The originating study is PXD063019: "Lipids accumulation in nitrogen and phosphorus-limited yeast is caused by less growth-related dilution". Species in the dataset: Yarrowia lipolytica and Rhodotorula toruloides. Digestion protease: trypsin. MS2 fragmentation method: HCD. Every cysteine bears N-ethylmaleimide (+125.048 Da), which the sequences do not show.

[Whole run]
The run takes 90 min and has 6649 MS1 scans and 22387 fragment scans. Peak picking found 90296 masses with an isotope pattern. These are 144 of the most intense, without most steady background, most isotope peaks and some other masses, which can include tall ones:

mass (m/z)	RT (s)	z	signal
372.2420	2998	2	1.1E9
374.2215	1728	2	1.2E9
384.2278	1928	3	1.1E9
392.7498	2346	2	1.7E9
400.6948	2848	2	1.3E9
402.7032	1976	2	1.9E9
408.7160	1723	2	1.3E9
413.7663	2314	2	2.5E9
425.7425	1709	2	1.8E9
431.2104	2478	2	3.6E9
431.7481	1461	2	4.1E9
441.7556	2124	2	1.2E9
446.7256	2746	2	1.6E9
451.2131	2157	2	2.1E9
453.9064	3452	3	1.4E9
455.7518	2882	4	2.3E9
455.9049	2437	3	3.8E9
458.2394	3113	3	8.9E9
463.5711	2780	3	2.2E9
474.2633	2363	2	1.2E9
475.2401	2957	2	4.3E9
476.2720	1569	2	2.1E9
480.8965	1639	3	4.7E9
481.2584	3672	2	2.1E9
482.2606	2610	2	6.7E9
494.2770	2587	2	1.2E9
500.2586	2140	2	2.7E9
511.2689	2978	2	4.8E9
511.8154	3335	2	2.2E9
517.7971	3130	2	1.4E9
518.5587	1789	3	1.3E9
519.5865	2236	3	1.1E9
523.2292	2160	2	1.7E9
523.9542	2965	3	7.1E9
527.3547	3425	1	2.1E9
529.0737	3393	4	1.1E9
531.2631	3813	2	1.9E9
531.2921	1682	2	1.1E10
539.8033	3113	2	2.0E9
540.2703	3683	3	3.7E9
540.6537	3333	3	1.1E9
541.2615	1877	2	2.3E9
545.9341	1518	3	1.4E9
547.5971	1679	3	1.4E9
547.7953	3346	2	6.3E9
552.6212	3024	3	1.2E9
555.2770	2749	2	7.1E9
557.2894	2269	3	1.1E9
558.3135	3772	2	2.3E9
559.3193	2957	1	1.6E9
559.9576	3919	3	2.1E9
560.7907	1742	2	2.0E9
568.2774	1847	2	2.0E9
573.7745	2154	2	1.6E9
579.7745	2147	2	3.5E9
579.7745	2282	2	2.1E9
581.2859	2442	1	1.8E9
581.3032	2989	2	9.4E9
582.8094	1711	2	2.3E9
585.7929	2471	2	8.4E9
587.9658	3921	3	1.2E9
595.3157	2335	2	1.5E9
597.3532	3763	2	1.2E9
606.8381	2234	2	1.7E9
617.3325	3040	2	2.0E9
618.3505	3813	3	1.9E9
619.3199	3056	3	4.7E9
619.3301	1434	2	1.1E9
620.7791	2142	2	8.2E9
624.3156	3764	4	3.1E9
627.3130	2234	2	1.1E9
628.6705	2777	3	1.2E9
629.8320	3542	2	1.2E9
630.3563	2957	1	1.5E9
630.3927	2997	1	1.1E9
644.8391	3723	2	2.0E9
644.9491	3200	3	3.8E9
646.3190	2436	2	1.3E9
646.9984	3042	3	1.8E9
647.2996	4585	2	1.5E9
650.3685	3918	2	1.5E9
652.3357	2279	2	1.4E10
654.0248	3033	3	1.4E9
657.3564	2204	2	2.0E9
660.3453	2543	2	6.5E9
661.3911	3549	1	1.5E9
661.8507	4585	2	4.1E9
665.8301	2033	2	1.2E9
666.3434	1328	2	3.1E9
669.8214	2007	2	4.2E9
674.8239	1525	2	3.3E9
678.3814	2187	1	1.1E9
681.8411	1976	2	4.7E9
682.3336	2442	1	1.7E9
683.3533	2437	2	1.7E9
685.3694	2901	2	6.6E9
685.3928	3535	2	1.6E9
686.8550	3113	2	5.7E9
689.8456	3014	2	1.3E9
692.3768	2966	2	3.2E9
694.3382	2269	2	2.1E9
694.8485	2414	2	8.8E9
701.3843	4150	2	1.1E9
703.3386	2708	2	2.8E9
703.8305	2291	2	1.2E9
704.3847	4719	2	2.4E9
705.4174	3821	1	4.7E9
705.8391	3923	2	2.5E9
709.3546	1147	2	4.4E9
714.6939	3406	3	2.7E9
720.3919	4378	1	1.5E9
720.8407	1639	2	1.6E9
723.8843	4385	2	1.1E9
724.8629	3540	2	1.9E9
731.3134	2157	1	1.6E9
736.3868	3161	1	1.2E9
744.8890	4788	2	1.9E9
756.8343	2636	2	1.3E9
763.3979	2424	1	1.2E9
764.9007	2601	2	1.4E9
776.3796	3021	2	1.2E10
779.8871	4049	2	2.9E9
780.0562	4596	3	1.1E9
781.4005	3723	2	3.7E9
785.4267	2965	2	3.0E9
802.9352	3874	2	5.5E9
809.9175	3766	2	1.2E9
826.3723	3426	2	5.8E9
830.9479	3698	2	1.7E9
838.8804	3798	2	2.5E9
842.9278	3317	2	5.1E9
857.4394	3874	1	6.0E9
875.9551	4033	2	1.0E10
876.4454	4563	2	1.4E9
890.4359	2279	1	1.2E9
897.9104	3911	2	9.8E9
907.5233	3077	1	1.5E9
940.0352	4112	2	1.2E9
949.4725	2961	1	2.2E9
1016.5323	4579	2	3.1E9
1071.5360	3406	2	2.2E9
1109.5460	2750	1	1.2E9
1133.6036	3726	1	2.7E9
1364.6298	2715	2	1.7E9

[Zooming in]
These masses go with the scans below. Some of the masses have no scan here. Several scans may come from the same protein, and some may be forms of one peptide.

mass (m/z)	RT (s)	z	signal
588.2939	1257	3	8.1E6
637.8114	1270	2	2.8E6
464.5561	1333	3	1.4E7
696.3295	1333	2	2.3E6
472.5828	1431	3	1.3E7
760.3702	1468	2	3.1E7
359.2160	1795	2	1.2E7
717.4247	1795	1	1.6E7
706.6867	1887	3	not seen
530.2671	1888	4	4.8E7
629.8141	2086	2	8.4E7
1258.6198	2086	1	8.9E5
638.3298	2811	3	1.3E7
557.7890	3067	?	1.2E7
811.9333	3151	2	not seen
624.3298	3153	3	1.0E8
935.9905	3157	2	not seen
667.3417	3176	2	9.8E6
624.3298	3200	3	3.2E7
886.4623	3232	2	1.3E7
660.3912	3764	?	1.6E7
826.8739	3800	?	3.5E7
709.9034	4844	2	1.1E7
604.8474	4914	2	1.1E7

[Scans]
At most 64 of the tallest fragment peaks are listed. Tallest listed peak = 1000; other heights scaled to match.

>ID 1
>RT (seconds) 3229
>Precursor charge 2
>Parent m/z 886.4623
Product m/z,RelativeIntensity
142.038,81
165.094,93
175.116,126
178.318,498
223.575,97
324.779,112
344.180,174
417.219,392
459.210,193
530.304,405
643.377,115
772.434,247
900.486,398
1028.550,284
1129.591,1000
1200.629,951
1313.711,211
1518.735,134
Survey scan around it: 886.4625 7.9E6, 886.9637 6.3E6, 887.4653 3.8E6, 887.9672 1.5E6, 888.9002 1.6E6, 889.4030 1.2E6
Rank 1: LDTELATQQEIINQR
Chance of being right: 0.99
Competing matches: none in contention
Source protein: MICOS complex subunit MIC60 (FGENESH: predicted gene_1.532, A0A0K3CBZ7)
Peak labels: 175.116 y1, 344.180 internal TEL, 417.219 y3, 459.210 b4, 530.304 y4, 772.434 y6, 900.486 y7, 1028.550 y8, 1129.591 y9, 1200.629 y10, 1313.711 y11

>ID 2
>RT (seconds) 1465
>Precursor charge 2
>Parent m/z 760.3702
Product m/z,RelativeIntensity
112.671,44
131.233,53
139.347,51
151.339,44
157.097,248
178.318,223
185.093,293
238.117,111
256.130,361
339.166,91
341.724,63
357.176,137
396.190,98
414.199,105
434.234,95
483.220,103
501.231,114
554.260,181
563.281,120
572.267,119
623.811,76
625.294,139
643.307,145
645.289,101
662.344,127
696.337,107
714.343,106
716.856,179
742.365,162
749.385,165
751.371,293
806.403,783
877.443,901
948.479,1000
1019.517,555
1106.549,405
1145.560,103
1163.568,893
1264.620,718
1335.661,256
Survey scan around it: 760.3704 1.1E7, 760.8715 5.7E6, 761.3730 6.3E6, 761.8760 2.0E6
Rank 1: SPATGSAAAGSVEATSR
Chance of being right: 0.99
Competing matches: none in contention
Source protein: BY PROTMAP: gi|647403466|emb|CDR49580.1| RHTO0S28e00892g1_1 [Rhodosporidium toruloides] (FGENESH: predicted gene_5.225, A0A0K3CAR3)
Peak labels: 157.097 a2, 185.093 b2, 238.117 b3-H2O, 256.130 b3, 339.166 b4-H2O, 357.176 b4, 396.190 b5-H2O, 414.199 b5, 434.234 y4, 483.220 b6-H2O, 501.231 b6, 554.260 b7-H2O, 563.281 y5, 572.267 b7, 623.811 y14-H2O^2, 625.294 b8-H2O, 643.307 b8, 662.344 y6, 696.337 b9-H2O, 714.343 b9, 716.856 y16^2, 749.385 y7, 751.371 p-H2O^2, 806.403 y8, 877.443 y9, 948.479 y10, 1019.517 y11, 1106.549 y12, 1145.560 y13-H2O, 1163.568 y13, 1264.620 y14, 1335.661 y15

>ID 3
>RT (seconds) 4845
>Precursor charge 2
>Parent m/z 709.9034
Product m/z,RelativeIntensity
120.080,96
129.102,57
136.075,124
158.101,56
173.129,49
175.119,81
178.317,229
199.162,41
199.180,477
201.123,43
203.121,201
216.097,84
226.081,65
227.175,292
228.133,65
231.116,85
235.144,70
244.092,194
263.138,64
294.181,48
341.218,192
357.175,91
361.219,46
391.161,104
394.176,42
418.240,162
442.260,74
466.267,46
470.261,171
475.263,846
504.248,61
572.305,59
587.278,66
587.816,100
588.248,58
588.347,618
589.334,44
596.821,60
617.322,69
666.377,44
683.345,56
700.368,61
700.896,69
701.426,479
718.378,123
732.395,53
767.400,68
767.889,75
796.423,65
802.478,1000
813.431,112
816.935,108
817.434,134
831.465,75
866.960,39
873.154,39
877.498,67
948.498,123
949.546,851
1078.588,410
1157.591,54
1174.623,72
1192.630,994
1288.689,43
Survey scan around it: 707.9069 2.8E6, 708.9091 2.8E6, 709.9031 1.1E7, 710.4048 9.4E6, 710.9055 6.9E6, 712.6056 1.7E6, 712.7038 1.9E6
Rank 1: LLNEFTLLGGSVR
Chance of being right: 0.99
Competing matches: none in contention
Source protein: FAD dependent oxidoreductase domain-containing protein (AAT19DRAFT_11876, A0A2S9ZVS6)
Peak labels: 120.080 imm F, 175.119 y1, 199.180 a2, 216.097 internal NE-CO, 226.081 internal NE-H2O, 227.175 b2, 228.133 internal LN, 244.092 internal NE, 341.218 b3, 357.175 internal LNE, 361.219 y3, 391.161 internal NEF, 418.240 y4, 466.267 y9-H2O^2, 470.261 b4, 475.263 y5, 504.248 internal LNEF, 587.816 y11-H2O^2, 588.347 y6, 596.821 y11^2, 700.368 b6-H2O, 700.896 p-H2O^2, 701.426 y7, 718.378 b6, 802.478 y8, 831.465 b7, 949.546 y9, 1078.588 y10, 1174.623 y11-H2O, 1192.630 y11, 1288.689 y12-NH3

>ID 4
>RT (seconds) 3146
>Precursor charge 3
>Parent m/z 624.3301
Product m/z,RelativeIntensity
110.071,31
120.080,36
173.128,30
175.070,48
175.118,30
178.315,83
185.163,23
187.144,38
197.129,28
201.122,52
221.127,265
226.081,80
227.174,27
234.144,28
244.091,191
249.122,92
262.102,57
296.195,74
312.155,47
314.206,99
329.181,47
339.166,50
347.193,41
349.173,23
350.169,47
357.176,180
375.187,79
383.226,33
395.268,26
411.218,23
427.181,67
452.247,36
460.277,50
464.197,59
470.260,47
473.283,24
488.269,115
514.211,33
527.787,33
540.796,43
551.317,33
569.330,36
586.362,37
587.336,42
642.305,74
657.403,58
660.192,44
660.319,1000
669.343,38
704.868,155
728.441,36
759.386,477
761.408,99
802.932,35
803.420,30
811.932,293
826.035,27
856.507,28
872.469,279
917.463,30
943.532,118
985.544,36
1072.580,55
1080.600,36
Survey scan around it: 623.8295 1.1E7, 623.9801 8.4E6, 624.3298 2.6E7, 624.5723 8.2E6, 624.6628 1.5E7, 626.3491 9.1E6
Rank 1: TFTLAEQHSQAAINAIR
Chance of being right: 0.99
Competing matches: none in contention
Source protein: (2E,6E)-farnesyl diphosphate synthase (FGENESH: predicted gene_1.470, A0A0K3C4P3)
Peak labels: 110.071 imm H, 120.080 imm F, 175.118 y1, 221.127 a2, 249.122 b2, 350.169 b3, 473.283 y4, 540.796 y10^2, 569.330 y5-NH3, 586.362 y5, 657.403 y6, 669.343 y12^2, 704.868 y13^2, 728.441 y7, 761.408 y14^2, 802.932 y15-H2O^2, 803.420 y15-NH3^2, 811.932 y15^2, 856.507 y8, 943.532 y9, 1080.600 y10

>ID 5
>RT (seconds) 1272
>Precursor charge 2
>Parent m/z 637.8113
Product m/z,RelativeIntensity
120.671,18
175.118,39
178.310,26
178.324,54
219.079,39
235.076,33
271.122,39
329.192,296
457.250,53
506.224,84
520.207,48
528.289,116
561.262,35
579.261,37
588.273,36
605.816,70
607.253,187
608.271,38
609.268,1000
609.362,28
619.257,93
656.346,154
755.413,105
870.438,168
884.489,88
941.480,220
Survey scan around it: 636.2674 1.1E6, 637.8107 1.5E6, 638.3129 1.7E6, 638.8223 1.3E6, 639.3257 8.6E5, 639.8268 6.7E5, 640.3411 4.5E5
Rank 1: VSM(+15.99)ADVQAQPGR
Chance of being right: 0.99
Competing matches: none in contention
Source protein: BY PROTMAP: gi|647403466|emb|CDR49580.1| RHTO0S28e00892g1_1 [Rhodosporidium toruloides] (FGENESH: predicted gene_5.225, A0A0K3CAR3)
Peak labels: 175.118 y1, 219.079 internal M(+15.99)A, 235.076 internal SM(+15.99), 329.192 y3, 457.250 y4, 520.207 b5, 528.289 y5, 588.273 y11^2, 656.346 y6, 755.413 y7, 870.438 y8, 941.480 y9

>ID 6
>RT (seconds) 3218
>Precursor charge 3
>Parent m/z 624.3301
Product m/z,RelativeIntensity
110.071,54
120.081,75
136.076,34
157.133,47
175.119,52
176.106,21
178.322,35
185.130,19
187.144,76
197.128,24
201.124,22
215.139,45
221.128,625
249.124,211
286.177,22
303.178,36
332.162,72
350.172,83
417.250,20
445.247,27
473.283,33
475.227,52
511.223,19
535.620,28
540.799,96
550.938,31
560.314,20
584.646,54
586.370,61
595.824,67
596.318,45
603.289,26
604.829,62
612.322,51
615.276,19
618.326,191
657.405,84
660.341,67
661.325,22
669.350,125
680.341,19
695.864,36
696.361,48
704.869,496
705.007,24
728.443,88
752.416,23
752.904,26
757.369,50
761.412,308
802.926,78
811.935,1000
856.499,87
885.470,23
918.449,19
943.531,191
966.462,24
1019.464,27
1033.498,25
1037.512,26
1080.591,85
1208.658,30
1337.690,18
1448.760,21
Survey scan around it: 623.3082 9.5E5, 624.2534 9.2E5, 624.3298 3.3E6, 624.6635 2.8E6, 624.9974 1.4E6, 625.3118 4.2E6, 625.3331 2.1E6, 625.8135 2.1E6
The same precursor as scan 4. Shared peaks include scan 4's y8, y9, y10, y10^2, y12^2, y13^2, y14^2 and y15^2.
Rank 1: TFTLAEQHSQAAINAIR
Chance of being right: 0.99
Competing matches: none in contention
Source protein: (2E,6E)-farnesyl diphosphate synthase (FGENESH: predicted gene_1.470, A0A0K3C4P3)
Peak labels: 110.071 imm H, 120.081 imm F, 157.133 internal LA-CO, 175.119 y1, 185.130 internal LA, 187.144 internal TL-CO, 197.128 internal TL-H2O, 215.139 internal TL, 221.128 a2, 249.124 b2, 286.177 internal TLA, 332.162 b3-H2O, 350.172 b3, 445.247 b4-H2O, 473.283 y4, 540.799 y10^2, 586.370 y5, 595.824 y11-H2O^2, 596.318 y11-NH3^2, 604.829 y11^2, 618.326 p-H2O^3, 657.405 y6, 660.341 y12-H2O^2, 669.350 y12^2, 695.864 y13-H2O^2, 696.361 y13-NH3^2, 704.869 y13^2, 728.443 y7, 752.904 y14-NH3^2, 761.412 y14^2, 802.926 y15-H2O^2, 811.935 y15^2, 856.499 y8, 885.470 y16^2, 943.531 y9, 1080.591 y10, 1208.658 y11, 1337.690 y12

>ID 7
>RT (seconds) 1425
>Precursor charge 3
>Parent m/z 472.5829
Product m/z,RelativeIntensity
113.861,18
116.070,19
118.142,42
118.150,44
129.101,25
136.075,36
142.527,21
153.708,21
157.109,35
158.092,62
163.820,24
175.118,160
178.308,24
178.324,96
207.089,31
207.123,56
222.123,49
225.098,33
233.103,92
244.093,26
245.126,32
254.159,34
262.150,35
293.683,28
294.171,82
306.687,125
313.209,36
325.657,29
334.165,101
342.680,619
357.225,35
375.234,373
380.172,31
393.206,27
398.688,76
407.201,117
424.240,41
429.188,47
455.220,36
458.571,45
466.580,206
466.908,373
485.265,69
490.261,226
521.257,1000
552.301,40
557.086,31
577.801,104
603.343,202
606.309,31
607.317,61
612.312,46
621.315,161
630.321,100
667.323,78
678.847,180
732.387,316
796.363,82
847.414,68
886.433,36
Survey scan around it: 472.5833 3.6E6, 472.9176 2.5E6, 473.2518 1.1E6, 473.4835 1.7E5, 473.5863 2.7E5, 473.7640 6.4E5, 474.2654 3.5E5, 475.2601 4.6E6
Rank 1: RRQQDELDLSR
Chance of being right: 0.99
Competing matches: none in contention
Source protein: BY PROTMAP: gi|647400917|emb|CDR46772.1| RHTO0S13e01486g1_1 [Rhodosporidium toruloides] (FGENESH: predicted gene_16.118, A0A0K3CV98)
Peak labels: 157.109 b2^2, 158.092 y1-NH3, 175.118 y1, 244.093 internal QD, 245.126 y2-NH3, 262.150 y2, 313.209 b2, 334.165 b5-NH3^2, 342.680 b5^2, 357.225 y3-H2O, 375.234 y3, 398.688 b6-NH3^2, 407.201 b6^2, 424.240 b3-NH3, 466.580 p-H2O^3, 466.908 p-NH3^3, 490.261 y4, 521.257 b8^2, 552.301 b4-NH3, 577.801 b9^2, 603.343 y5, 612.312 b10-H2O^2, 621.315 b10^2, 630.321 y10^2, 667.323 b5-NH3, 732.387 y6, 796.363 b6-NH3, 847.414 y7

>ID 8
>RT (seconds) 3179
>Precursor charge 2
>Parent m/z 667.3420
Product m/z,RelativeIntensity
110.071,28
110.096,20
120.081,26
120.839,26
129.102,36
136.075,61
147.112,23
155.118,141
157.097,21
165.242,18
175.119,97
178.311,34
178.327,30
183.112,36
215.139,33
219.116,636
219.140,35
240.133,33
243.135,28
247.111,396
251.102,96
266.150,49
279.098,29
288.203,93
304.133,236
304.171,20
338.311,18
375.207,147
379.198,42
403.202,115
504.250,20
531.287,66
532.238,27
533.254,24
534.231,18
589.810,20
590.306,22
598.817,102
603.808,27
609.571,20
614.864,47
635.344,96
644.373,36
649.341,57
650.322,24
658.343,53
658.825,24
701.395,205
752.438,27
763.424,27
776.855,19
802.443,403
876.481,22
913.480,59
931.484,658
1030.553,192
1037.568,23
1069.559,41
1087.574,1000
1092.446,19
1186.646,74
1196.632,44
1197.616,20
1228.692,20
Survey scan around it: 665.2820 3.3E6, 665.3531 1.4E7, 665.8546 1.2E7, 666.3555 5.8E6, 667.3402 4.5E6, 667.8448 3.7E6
Rank 1: M(+15.99)VGVETGLNELR
Chance of being right: 0.99
Competing matches: none in contention
Source protein: BY PROTMAP: gi|647403466|emb|CDR49580.1| RHTO0S28e00892g1_1 [Rhodosporidium toruloides] (FGENESH: predicted gene_5.225, A0A0K3CAR3)
Peak labels: 129.102 internal VG-CO, 157.097 internal VG, 175.119 y1, 183.112 b2-CH4SO, 215.139 internal EL-CO, 219.116 a2, 240.133 b3-CH4SO, 243.135 internal EL, 247.111 b2, 288.203 y2, 304.133 b3, 375.207 a4, 403.202 b4, 531.287 y4, 635.344 p-CH4SO^2, 644.373 y5, 658.343 p-H2O^2, 658.825 p-NH3^2, 701.395 y6, 802.443 y7, 913.480 y8-H2O, 931.484 y8, 1030.553 y9, 1069.559 y10-H2O, 1087.574 y10, 1186.646 y11

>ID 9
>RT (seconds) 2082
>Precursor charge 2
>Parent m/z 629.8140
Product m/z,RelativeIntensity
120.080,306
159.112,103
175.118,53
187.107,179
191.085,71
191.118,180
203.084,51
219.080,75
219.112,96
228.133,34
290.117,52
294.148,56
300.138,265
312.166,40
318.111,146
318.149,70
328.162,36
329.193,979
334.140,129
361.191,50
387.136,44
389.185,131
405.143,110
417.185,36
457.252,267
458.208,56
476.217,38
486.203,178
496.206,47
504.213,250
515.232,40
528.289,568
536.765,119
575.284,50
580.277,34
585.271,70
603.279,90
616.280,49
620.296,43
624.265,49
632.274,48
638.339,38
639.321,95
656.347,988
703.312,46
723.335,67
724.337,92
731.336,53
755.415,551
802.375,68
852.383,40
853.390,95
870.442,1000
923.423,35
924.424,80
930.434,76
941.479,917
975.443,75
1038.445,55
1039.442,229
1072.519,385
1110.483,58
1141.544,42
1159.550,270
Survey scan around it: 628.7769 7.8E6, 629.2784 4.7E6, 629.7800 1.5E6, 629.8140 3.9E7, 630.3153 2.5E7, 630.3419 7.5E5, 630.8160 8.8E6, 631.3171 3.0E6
Relative to scan 5, this peptide measures about 15.99 Da lighter. Shared peaks include that scan's y1, y3, y4, y5, y6, y7, y8 and y9. Moved by the same mass, divided by the ion's charge: that scan's b5 to 504.213, y11^2 to 580.277.
Rank 1: VSMADVQAQPGR
Chance of being right: 0.99
Competing matches: none in contention
Source protein: BY PROTMAP: gi|647403466|emb|CDR49580.1| RHTO0S28e00892g1_1 [Rhodosporidium toruloides] (FGENESH: predicted gene_5.225, A0A0K3CAR3)
Peak labels: 159.112 a2, 175.118 y1, 187.107 b2, 191.085 internal SM-CO, 203.084 internal MA, 219.080 internal SM, 228.133 internal VQ, 290.117 internal SMA, 300.138 b3-H2O, 312.166 y3-NH3, 318.111 internal MAD, 318.149 b3, 328.162 internal QAQ, 329.193 y3, 361.191 a4, 389.185 b4, 405.143 internal SMAD, 457.252 y4, 476.217 a5, 486.203 b5-H2O, 504.213 b5, 528.289 y5, 536.765 y10^2, 575.284 a6, 580.277 y11^2, 585.271 b6-H2O, 603.279 b6, 639.321 y6-NH3, 656.347 y6, 731.336 b7, 755.415 y7, 802.375 b8, 870.442 y8, 930.434 b9, 941.479 y9, 1072.519 y10, 1141.544 y11-H2O, 1159.550 y11
Apparently also in the isolation window: FADAEVQSDM(+15.99)K (2+), giving 219.112 b2, 294.148 y2, 334.140 b3, 496.206 y4, 624.265 y5, 723.335 y6, 1038.445 y9

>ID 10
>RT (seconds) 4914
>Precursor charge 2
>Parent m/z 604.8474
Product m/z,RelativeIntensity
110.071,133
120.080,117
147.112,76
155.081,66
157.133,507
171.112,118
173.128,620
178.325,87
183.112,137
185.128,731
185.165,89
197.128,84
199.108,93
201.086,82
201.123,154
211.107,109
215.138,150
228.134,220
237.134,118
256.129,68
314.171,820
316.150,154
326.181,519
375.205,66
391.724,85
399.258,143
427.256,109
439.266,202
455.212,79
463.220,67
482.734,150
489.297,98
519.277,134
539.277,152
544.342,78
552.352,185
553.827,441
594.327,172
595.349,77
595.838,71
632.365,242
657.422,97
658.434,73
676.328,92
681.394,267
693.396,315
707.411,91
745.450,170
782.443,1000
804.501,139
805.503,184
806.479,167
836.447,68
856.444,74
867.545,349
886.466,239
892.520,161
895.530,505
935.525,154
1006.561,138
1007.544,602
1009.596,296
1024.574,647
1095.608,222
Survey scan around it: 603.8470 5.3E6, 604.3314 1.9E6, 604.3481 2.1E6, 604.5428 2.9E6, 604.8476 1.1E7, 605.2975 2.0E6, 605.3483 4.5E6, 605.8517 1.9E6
Rank 1: LAEITELIHVA
Chance of being right: 0.99
Competing matches: none in contention
Source protein: (2E,6E)-farnesyl diphosphate synthase (FGENESH: predicted gene_1.470, A0A0K3C4P3)
Peak labels: 110.071 imm H, 157.133 a2, 171.112 y2-H2O, 185.128 b2, 197.128 internal IT-H2O, 201.086 internal AE, 215.138 internal IT, 237.134 internal HV, 314.171 b3, 326.181 y3, 391.724 y7^2, 399.258 a4, 427.256 b4, 439.266 y4, 552.352 y5, 595.838 p-H2O^2, 681.394 y6, 782.443 y7, 895.530 y8, 1006.561 y9-H2O, 1024.574 y9, 1095.608 y10

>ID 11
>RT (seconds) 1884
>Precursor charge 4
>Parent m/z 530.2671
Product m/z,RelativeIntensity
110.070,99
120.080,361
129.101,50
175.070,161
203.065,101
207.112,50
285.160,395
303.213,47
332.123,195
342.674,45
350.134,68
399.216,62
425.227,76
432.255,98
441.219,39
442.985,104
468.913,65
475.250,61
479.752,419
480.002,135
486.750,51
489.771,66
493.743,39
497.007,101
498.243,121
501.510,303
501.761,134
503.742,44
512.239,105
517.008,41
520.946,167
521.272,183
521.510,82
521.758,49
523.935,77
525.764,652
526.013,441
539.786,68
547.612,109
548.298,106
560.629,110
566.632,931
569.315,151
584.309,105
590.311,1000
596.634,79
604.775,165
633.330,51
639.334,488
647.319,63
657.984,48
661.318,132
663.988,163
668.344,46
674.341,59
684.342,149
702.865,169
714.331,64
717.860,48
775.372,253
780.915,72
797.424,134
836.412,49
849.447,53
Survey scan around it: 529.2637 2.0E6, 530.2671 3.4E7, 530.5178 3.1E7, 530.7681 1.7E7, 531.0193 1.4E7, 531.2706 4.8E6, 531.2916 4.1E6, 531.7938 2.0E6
Rank 1: DSFAHRPPDQGILDHERK
Chance of being right: 0.99
Competing matches: none in contention
Source protein: BY PROTMAP: gi|647400917|emb|CDR46772.1| RHTO0S13e01486g1_1 [Rhodosporidium toruloides] (FGENESH: predicted gene_16.118, A0A0K3CV98)
Peak labels: 110.070 imm H, 120.080 imm F, 129.101 y1-H2O, 175.070 a2, 203.065 b2, 285.160 y4^2, 303.213 y2, 332.123 b3-H2O, 342.674 y5^2, 350.134 b3, 399.216 y6^2, 432.255 y3, 442.985 y15^4, 468.913 y12^3, 479.752 y16^4, 480.002 y16^4+i, 501.510 y17^4, 501.761 y17^4+i, 512.239 b9^2, 520.946 y13^3, 525.764 p-H2O^4, 526.013 p-NH3^4, 539.786 y9-NH3^2, 548.298 y9^2, 566.632 y14^3, 569.315 y4, 590.311 y15^3, 604.775 b11^2, 639.334 y16^3, 657.984 b17^3, 661.318 b12^2, 668.344 y17^3, 684.342 y5, 702.865 y12^2, 714.331 b6, 717.860 b13^2, 775.372 b14^2, 780.915 y13^2, 797.424 y6, 849.447 y14^2

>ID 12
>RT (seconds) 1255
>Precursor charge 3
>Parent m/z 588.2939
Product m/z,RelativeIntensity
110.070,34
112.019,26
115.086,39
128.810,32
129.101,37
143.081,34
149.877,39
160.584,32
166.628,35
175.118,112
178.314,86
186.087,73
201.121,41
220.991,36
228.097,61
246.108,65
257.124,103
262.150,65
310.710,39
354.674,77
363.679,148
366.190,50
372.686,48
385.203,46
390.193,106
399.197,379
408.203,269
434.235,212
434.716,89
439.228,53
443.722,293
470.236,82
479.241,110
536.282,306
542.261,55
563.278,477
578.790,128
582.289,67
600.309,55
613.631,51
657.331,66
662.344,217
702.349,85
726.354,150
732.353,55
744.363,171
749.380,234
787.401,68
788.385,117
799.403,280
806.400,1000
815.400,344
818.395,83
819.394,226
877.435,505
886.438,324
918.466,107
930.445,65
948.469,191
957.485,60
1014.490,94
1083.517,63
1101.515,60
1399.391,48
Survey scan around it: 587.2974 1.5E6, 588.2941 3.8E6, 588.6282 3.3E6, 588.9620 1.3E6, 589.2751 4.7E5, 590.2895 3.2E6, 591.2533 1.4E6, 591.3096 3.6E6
Relative to scan 2, the neutral mass is about 243.13 Da heavier. Recurring here: that scan's y4, y5, y6, y7, y8, y9 and y10. Moved by the same mass: scan 2's b4 to 600.309 (b6 here), b5 to 657.331 (b7 here), b6 to 744.363 (b8 here), b7 to 815.400 (b9 here), b8 to 886.438 (b10 here).
Rank 1: SRSPATGSAAAGSVEATSR
Chance of being right: 0.99
Competing matches: none in contention
Source protein: BY PROTMAP: gi|647403466|emb|CDR49580.1| RHTO0S28e00892g1_1 [Rhodosporidium toruloides] (FGENESH: predicted gene_5.225, A0A0K3CAR3)
Peak labels: 115.086 internal AA-CO, 143.081 internal AA, 175.118 y1, 228.097 internal TGS-H2O, 246.108 internal TGS, 262.150 y2, 363.679 b8-H2O^2, 366.190 y7-H2O^2, 372.686 b8^2, 399.197 b9-H2O^2, 408.203 b9^2, 434.235 y4, 434.716 b10-H2O^2, 443.722 b10^2, 470.236 b11-H2O^2, 479.241 b11^2, 542.261 b13-H2O^2, 563.278 y5, 582.289 y13^2, 600.309 b6, 657.331 b7, 662.344 y6, 726.354 b8-H2O, 732.353 y7-NH3, 744.363 b8, 749.380 y7, 787.401 a9, 788.385 y8-H2O, 806.400 y8, 815.400 b9, 877.435 y9, 886.438 b10, 948.469 y10, 1014.490 b12, 1083.517 b13-H2O

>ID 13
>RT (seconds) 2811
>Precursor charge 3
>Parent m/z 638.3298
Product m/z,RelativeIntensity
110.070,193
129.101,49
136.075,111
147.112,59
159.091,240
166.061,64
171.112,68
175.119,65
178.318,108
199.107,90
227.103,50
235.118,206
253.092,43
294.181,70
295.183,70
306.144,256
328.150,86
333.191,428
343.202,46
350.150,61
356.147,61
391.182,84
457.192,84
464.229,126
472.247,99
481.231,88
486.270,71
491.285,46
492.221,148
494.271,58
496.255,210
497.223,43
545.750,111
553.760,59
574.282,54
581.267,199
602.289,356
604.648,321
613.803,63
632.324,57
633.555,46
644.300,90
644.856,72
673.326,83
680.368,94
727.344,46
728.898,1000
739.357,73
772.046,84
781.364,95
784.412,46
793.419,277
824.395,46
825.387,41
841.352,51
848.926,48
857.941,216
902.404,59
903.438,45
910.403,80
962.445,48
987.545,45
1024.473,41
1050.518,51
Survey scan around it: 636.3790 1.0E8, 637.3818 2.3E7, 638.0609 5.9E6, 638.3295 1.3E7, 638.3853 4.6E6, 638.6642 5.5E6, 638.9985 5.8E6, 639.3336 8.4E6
Rank 1: TPEEPASTLPVYAQ(+0.98)RPR
Chance of being right: 0.80
Competing matches: none in contention
Source protein: MICOS complex subunit MIC60 (FGENESH: predicted gene_1.532, A0A0K3CBZ7), if the peptide is right
Peak labels: 136.075 imm Y, 171.112 a2, 175.119 y1, 199.107 b2, 328.150 b3, 356.147 internal PEE, 457.192 b4, 494.271 y8^2, 604.648 y16^3, 632.324 p-H2O^3, 644.856 y11^2, 680.368 y12^2, 728.898 y13^2, 784.412 y14-H2O^2, 793.419 y14^2, 857.941 y15^2, 987.545 y8

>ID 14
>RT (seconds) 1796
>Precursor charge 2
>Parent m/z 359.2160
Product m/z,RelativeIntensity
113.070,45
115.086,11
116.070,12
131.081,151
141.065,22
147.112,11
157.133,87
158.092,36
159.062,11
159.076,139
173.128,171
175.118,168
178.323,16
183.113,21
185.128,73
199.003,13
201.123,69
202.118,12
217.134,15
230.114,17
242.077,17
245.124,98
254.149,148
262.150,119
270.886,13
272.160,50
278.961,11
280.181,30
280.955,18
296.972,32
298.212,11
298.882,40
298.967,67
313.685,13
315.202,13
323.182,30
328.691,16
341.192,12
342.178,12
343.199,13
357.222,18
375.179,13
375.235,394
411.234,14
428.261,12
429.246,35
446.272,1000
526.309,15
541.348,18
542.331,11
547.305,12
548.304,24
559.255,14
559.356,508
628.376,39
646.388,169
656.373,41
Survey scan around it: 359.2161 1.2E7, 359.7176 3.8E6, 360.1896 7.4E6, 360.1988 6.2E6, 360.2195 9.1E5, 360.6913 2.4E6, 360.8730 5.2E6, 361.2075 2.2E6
Rank 1: ASLALSR
Chance of being right: 0.98
Competing matches: none in contention
Source protein: (2E,6E)-farnesyl diphosphate synthase (FGENESH: predicted gene_1.470, A0A0K3C4P3)
Peak labels: 131.081 a2, 141.065 b2-H2O, 157.133 internal LA-CO, 158.092 y1-NH3, 159.076 b2, 173.128 internal SL-CO, 175.118 y1, 183.113 internal SL-H2O, 185.128 internal LA, 201.123 internal SL, 245.124 y2-NH3, 254.149 b3-H2O, 262.150 y2, 272.160 b3, 280.181 y5^2, 298.212 internal LAL, 315.202 a4, 343.199 b4, 357.222 y3-H2O, 375.235 y3, 428.261 y4-H2O, 429.246 y4-NH3, 446.272 y4, 541.348 y5-H2O, 542.331 y5-NH3, 559.356 y5, 628.376 y6-H2O, 646.388 y6

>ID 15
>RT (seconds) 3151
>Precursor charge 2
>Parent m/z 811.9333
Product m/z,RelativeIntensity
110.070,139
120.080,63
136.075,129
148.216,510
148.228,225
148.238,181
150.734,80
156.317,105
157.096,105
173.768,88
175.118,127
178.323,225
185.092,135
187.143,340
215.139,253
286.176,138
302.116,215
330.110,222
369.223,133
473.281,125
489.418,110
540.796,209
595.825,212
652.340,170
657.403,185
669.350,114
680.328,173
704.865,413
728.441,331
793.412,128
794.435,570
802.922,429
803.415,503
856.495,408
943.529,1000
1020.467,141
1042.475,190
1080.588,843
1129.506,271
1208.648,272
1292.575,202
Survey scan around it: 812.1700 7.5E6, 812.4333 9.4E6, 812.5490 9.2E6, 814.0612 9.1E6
Against scan 4, the neutral mass is about 248.12 Da lighter. Recurring here: scan 4's y6, y7, y8, y9, y10, y10^2, y12^2 and y13^2.
Rank 1: TLAEQHSQAAINAIR
Chance of being right: 0.99
Competing matches: none in contention
Source protein: (2E,6E)-farnesyl diphosphate synthase (FGENESH: predicted gene_1.470, A0A0K3C4P3)
Peak labels: 110.070 imm H, 175.118 y1, 187.143 a2, 215.139 b2, 286.176 b3, 473.281 y4, 540.796 y10^2, 595.825 y11-H2O^2, 652.340 a6, 657.403 y6, 669.350 y12^2, 680.328 b6, 704.865 y13^2, 728.441 y7, 802.922 p-H2O^2, 803.415 p-NH3^2, 856.495 y8, 943.529 y9, 1020.467 b10-NH3, 1080.588 y10, 1208.648 y11

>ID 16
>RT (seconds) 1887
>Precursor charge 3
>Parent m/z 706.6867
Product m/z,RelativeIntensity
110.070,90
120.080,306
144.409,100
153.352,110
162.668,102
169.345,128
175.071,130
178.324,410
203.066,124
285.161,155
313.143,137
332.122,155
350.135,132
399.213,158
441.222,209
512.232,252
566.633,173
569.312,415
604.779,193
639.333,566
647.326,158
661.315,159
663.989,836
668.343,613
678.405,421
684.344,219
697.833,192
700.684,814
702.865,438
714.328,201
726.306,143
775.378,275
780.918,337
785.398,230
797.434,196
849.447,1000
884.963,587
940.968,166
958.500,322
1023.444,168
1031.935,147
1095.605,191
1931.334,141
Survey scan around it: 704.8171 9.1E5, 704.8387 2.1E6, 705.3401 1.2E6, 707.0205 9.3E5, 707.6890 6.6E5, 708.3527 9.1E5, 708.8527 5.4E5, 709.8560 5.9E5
Same neutral mass as scan 11, at another charge and at about the same time. Recurring here: scan 11's y5, y6, y6^2, y12^2, y13^2, y14^2, y16^3 and y17^3.
Rank 1: DSFAHRPPDQGILDHERK
Chance of being right: 0.99
Competing matches: none in contention
Source protein: BY PROTMAP: gi|647400917|emb|CDR46772.1| RHTO0S13e01486g1_1 [Rhodosporidium toruloides] (FGENESH: predicted gene_16.118, A0A0K3CV98)
Peak labels: 110.070 imm H, 120.080 imm F, 175.071 a2, 203.066 b2, 285.161 y4^2, 332.122 b3-H2O, 350.135 b3, 399.213 y6^2, 512.232 b9^2, 569.312 y4, 604.779 b11^2, 639.333 y16^3, 661.315 b12^2, 668.343 y17^3, 684.344 y5, 700.684 p-H2O^3, 702.865 y12^2, 714.328 b6, 775.378 b14^2, 780.918 y13^2, 797.434 y6, 849.447 y14^2, 884.963 y15^2, 958.500 y16^2, 1095.605 y9

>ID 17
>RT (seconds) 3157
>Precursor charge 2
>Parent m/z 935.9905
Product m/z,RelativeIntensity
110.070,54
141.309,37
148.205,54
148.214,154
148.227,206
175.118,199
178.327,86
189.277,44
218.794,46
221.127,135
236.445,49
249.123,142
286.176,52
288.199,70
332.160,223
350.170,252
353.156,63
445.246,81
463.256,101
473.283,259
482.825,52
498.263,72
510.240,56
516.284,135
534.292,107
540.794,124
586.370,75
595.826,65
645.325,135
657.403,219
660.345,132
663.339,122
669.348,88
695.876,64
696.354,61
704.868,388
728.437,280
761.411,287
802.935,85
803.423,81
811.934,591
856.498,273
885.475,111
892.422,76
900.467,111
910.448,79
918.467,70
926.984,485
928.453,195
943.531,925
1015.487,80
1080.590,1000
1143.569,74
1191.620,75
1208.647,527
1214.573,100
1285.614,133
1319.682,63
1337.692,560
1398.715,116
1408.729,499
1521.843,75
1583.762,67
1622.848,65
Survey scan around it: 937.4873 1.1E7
Same neutral mass as scan 4, in a different charge state and at about the same time. The peaks in common include scan 4's y8, y9, y10, y10^2, y12^2, y13^2, y14^2 and y15^2.
Rank 1: TFTLAEQHSQAAINAIR
Chance of being right: 0.99
Competing matches: none in contention
Source protein: (2E,6E)-farnesyl diphosphate synthase (FGENESH: predicted gene_1.470, A0A0K3C4P3)
Peak labels: 110.070 imm H, 175.118 y1, 221.127 a2, 249.123 b2, 286.176 internal TLA, 288.199 y2, 332.160 b3-H2O, 350.170 b3, 353.156 internal QHS, 445.246 b4-H2O, 463.256 b4, 473.283 y4, 516.284 b5-H2O, 534.292 b5, 540.794 y10^2, 586.370 y5, 595.826 y11-H2O^2, 645.325 b6-H2O, 657.403 y6, 660.345 y12-H2O^2, 663.339 b6, 669.348 y12^2, 696.354 y13-NH3^2, 704.868 y13^2, 728.437 y7, 761.411 y14^2, 802.935 y15-H2O^2, 803.423 y15-NH3^2, 811.934 y15^2, 856.498 y8, 885.475 y16^2, 910.448 b8-H2O, 926.984 p-H2O^2, 928.453 b8, 943.531 y9, 1015.487 b9, 1080.590 y10, 1191.620 y11-NH3, 1208.647 y11, 1214.573 b11, 1285.614 b12, 1319.682 y12-H2O, 1337.692 y12, 1398.715 b13, 1408.729 y13, 1583.762 b15, 1622.848 y15

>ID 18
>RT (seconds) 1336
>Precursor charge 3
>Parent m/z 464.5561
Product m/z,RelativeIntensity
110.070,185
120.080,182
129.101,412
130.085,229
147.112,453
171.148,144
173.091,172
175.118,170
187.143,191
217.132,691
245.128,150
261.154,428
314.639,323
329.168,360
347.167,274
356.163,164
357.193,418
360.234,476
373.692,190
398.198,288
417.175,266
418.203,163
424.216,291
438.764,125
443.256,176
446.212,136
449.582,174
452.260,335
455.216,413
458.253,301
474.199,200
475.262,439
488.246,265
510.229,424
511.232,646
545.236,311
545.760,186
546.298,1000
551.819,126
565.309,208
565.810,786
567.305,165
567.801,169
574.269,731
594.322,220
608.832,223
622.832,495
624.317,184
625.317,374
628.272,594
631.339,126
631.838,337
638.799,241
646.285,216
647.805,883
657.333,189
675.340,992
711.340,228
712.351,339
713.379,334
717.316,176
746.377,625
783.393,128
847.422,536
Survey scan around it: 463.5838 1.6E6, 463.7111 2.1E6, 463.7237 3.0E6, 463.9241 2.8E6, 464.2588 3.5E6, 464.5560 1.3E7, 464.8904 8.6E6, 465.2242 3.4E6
Rank 1: PFGDGATAEADGRK
Chance of being right: 0.99
Competing matches: none in contention
Source protein: BY PROTMAP: gi|647403466|emb|CDR49580.1| RHTO0S28e00892g1_1 [Rhodosporidium toruloides] (FGENESH: predicted gene_5.225, A0A0K3CAR3)
Peak labels: 120.080 imm F, 129.101 y1-H2O, 130.085 y1-NH3, 147.112 y1, 173.091 internal AT, 217.132 a2, 245.128 b2, 329.168 y6-H2O^2, 360.234 y3, 373.692 y7^2, 417.175 b4, 424.216 y8^2, 474.199 b5, 475.262 y4, 488.246 y10^2, 545.236 b6, 545.760 y11^2, 546.298 y5, 574.269 y12^2, 628.272 b7-H2O, 638.799 y13-H2O^2, 646.285 b7, 647.805 y13^2, 657.333 y6-H2O, 675.340 y6, 717.316 b8, 746.377 y7, 847.422 y8

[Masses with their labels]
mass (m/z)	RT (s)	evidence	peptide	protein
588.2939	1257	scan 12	SRSPATGSAAAGSVEATSR	BY PROTMAP: gi|647403466|emb|CDR49580.1| RHTO0S28e00892g1_1 [Rhodosporidium toruloides] (A0A0K3CAR3)
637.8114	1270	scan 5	VSM(+15.99)ADVQAQPGR	BY PROTMAP: gi|647403466|emb|CDR49580.1| RHTO0S28e00892g1_1 [Rhodosporidium toruloides] (A0A0K3CAR3)
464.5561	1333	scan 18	PFGDGATAEADGRK	BY PROTMAP: gi|647403466|emb|CDR49580.1| RHTO0S28e00892g1_1 [Rhodosporidium toruloides] (A0A0K3CAR3)
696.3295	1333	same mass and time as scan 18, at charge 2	PFGDGATAEADGRK	BY PROTMAP: gi|647403466|emb|CDR49580.1| RHTO0S28e00892g1_1 [Rhodosporidium toruloides] (A0A0K3CAR3)
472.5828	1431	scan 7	RRQQDELDLSR	BY PROTMAP: gi|647400917|emb|CDR46772.1| RHTO0S13e01486g1_1 [Rhodosporidium toruloides] (A0A0K3CV98)
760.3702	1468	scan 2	SPATGSAAAGSVEATSR	BY PROTMAP: gi|647403466|emb|CDR49580.1| RHTO0S28e00892g1_1 [Rhodosporidium toruloides] (A0A0K3CAR3)
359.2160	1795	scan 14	ASLALSR	(2E,6E)-farnesyl diphosphate synthase (A0A0K3C4P3)
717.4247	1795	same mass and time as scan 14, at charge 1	ASLALSR	(2E,6E)-farnesyl diphosphate synthase (A0A0K3C4P3)
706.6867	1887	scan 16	DSFAHRPPDQGILDHERK	BY PROTMAP: gi|647400917|emb|CDR46772.1| RHTO0S13e01486g1_1 [Rhodosporidium toruloides] (A0A0K3CV98)
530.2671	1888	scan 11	DSFAHRPPDQGILDHERK	BY PROTMAP: gi|647400917|emb|CDR46772.1| RHTO0S13e01486g1_1 [Rhodosporidium toruloides] (A0A0K3CV98)
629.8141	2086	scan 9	VSMADVQAQPGR	BY PROTMAP: gi|647403466|emb|CDR49580.1| RHTO0S28e00892g1_1 [Rhodosporidium toruloides] (A0A0K3CAR3)
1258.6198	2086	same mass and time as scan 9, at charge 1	VSMADVQAQPGR	BY PROTMAP: gi|647403466|emb|CDR49580.1| RHTO0S28e00892g1_1 [Rhodosporidium toruloides] (A0A0K3CAR3)
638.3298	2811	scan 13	TPEEPASTLPVYAQ(+0.98)RPR (uncertain)	MICOS complex subunit MIC60 (A0A0K3CBZ7), if the peptide is right
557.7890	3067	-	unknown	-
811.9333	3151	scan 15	TLAEQHSQAAINAIR	(2E,6E)-farnesyl diphosphate synthase (A0A0K3C4P3)
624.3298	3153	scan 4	TFTLAEQHSQAAINAIR	(2E,6E)-farnesyl diphosphate synthase (A0A0K3C4P3)
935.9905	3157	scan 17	TFTLAEQHSQAAINAIR	(2E,6E)-farnesyl diphosphate synthase (A0A0K3C4P3)
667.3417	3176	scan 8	M(+15.99)VGVETGLNELR	BY PROTMAP: gi|647403466|emb|CDR49580.1| RHTO0S28e00892g1_1 [Rhodosporidium toruloides] (A0A0K3CAR3)
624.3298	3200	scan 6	TFTLAEQHSQAAINAIR	(2E,6E)-farnesyl diphosphate synthase (A0A0K3C4P3)
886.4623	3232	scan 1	LDTELATQQEIINQR	MICOS complex subunit MIC60 (A0A0K3CBZ7)
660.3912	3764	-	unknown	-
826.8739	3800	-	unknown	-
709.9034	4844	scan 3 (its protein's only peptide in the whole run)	LLNEFTLLGGSVR	FAD dependent oxidoreductase domain-containing protein (A0A2S9ZVS6) (rests on one peptide)
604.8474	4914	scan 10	LAEITELIHVA	(2E,6E)-farnesyl diphosphate synthase (A0A0K3C4P3)

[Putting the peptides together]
- Scans 2, 5, 8, 9, 12 and 18: 5 peptides of BY PROTMAP: gi|647403466|emb|CDR49580.1| RHTO0S28e00892g1_1 [Rhodosporidium toruloides] (FGENESH: predicted gene_5.225, A0A0K3CAR3). These scans cover residues 258-271, 422-440, 736-747 and 822-833 of its 920 residues.
- Scans 4, 6, 10, 14, 15 and 17: 4 peptides of (2E,6E)-farnesyl diphosphate synthase (FGENESH: predicted gene_1.470, A0A0K3C4P3). These scans cover residues 214-224, 264-270 and 473-489 of its 512 residues.
- Scans 7, 11 and 16: 2 peptides of BY PROTMAP: gi|647400917|emb|CDR46772.1| RHTO0S13e01486g1_1 [Rhodosporidium toruloides] (FGENESH: predicted gene_16.118, A0A0K3CV98). These scans cover residues 42-59 and 199-209 of its 404 residues.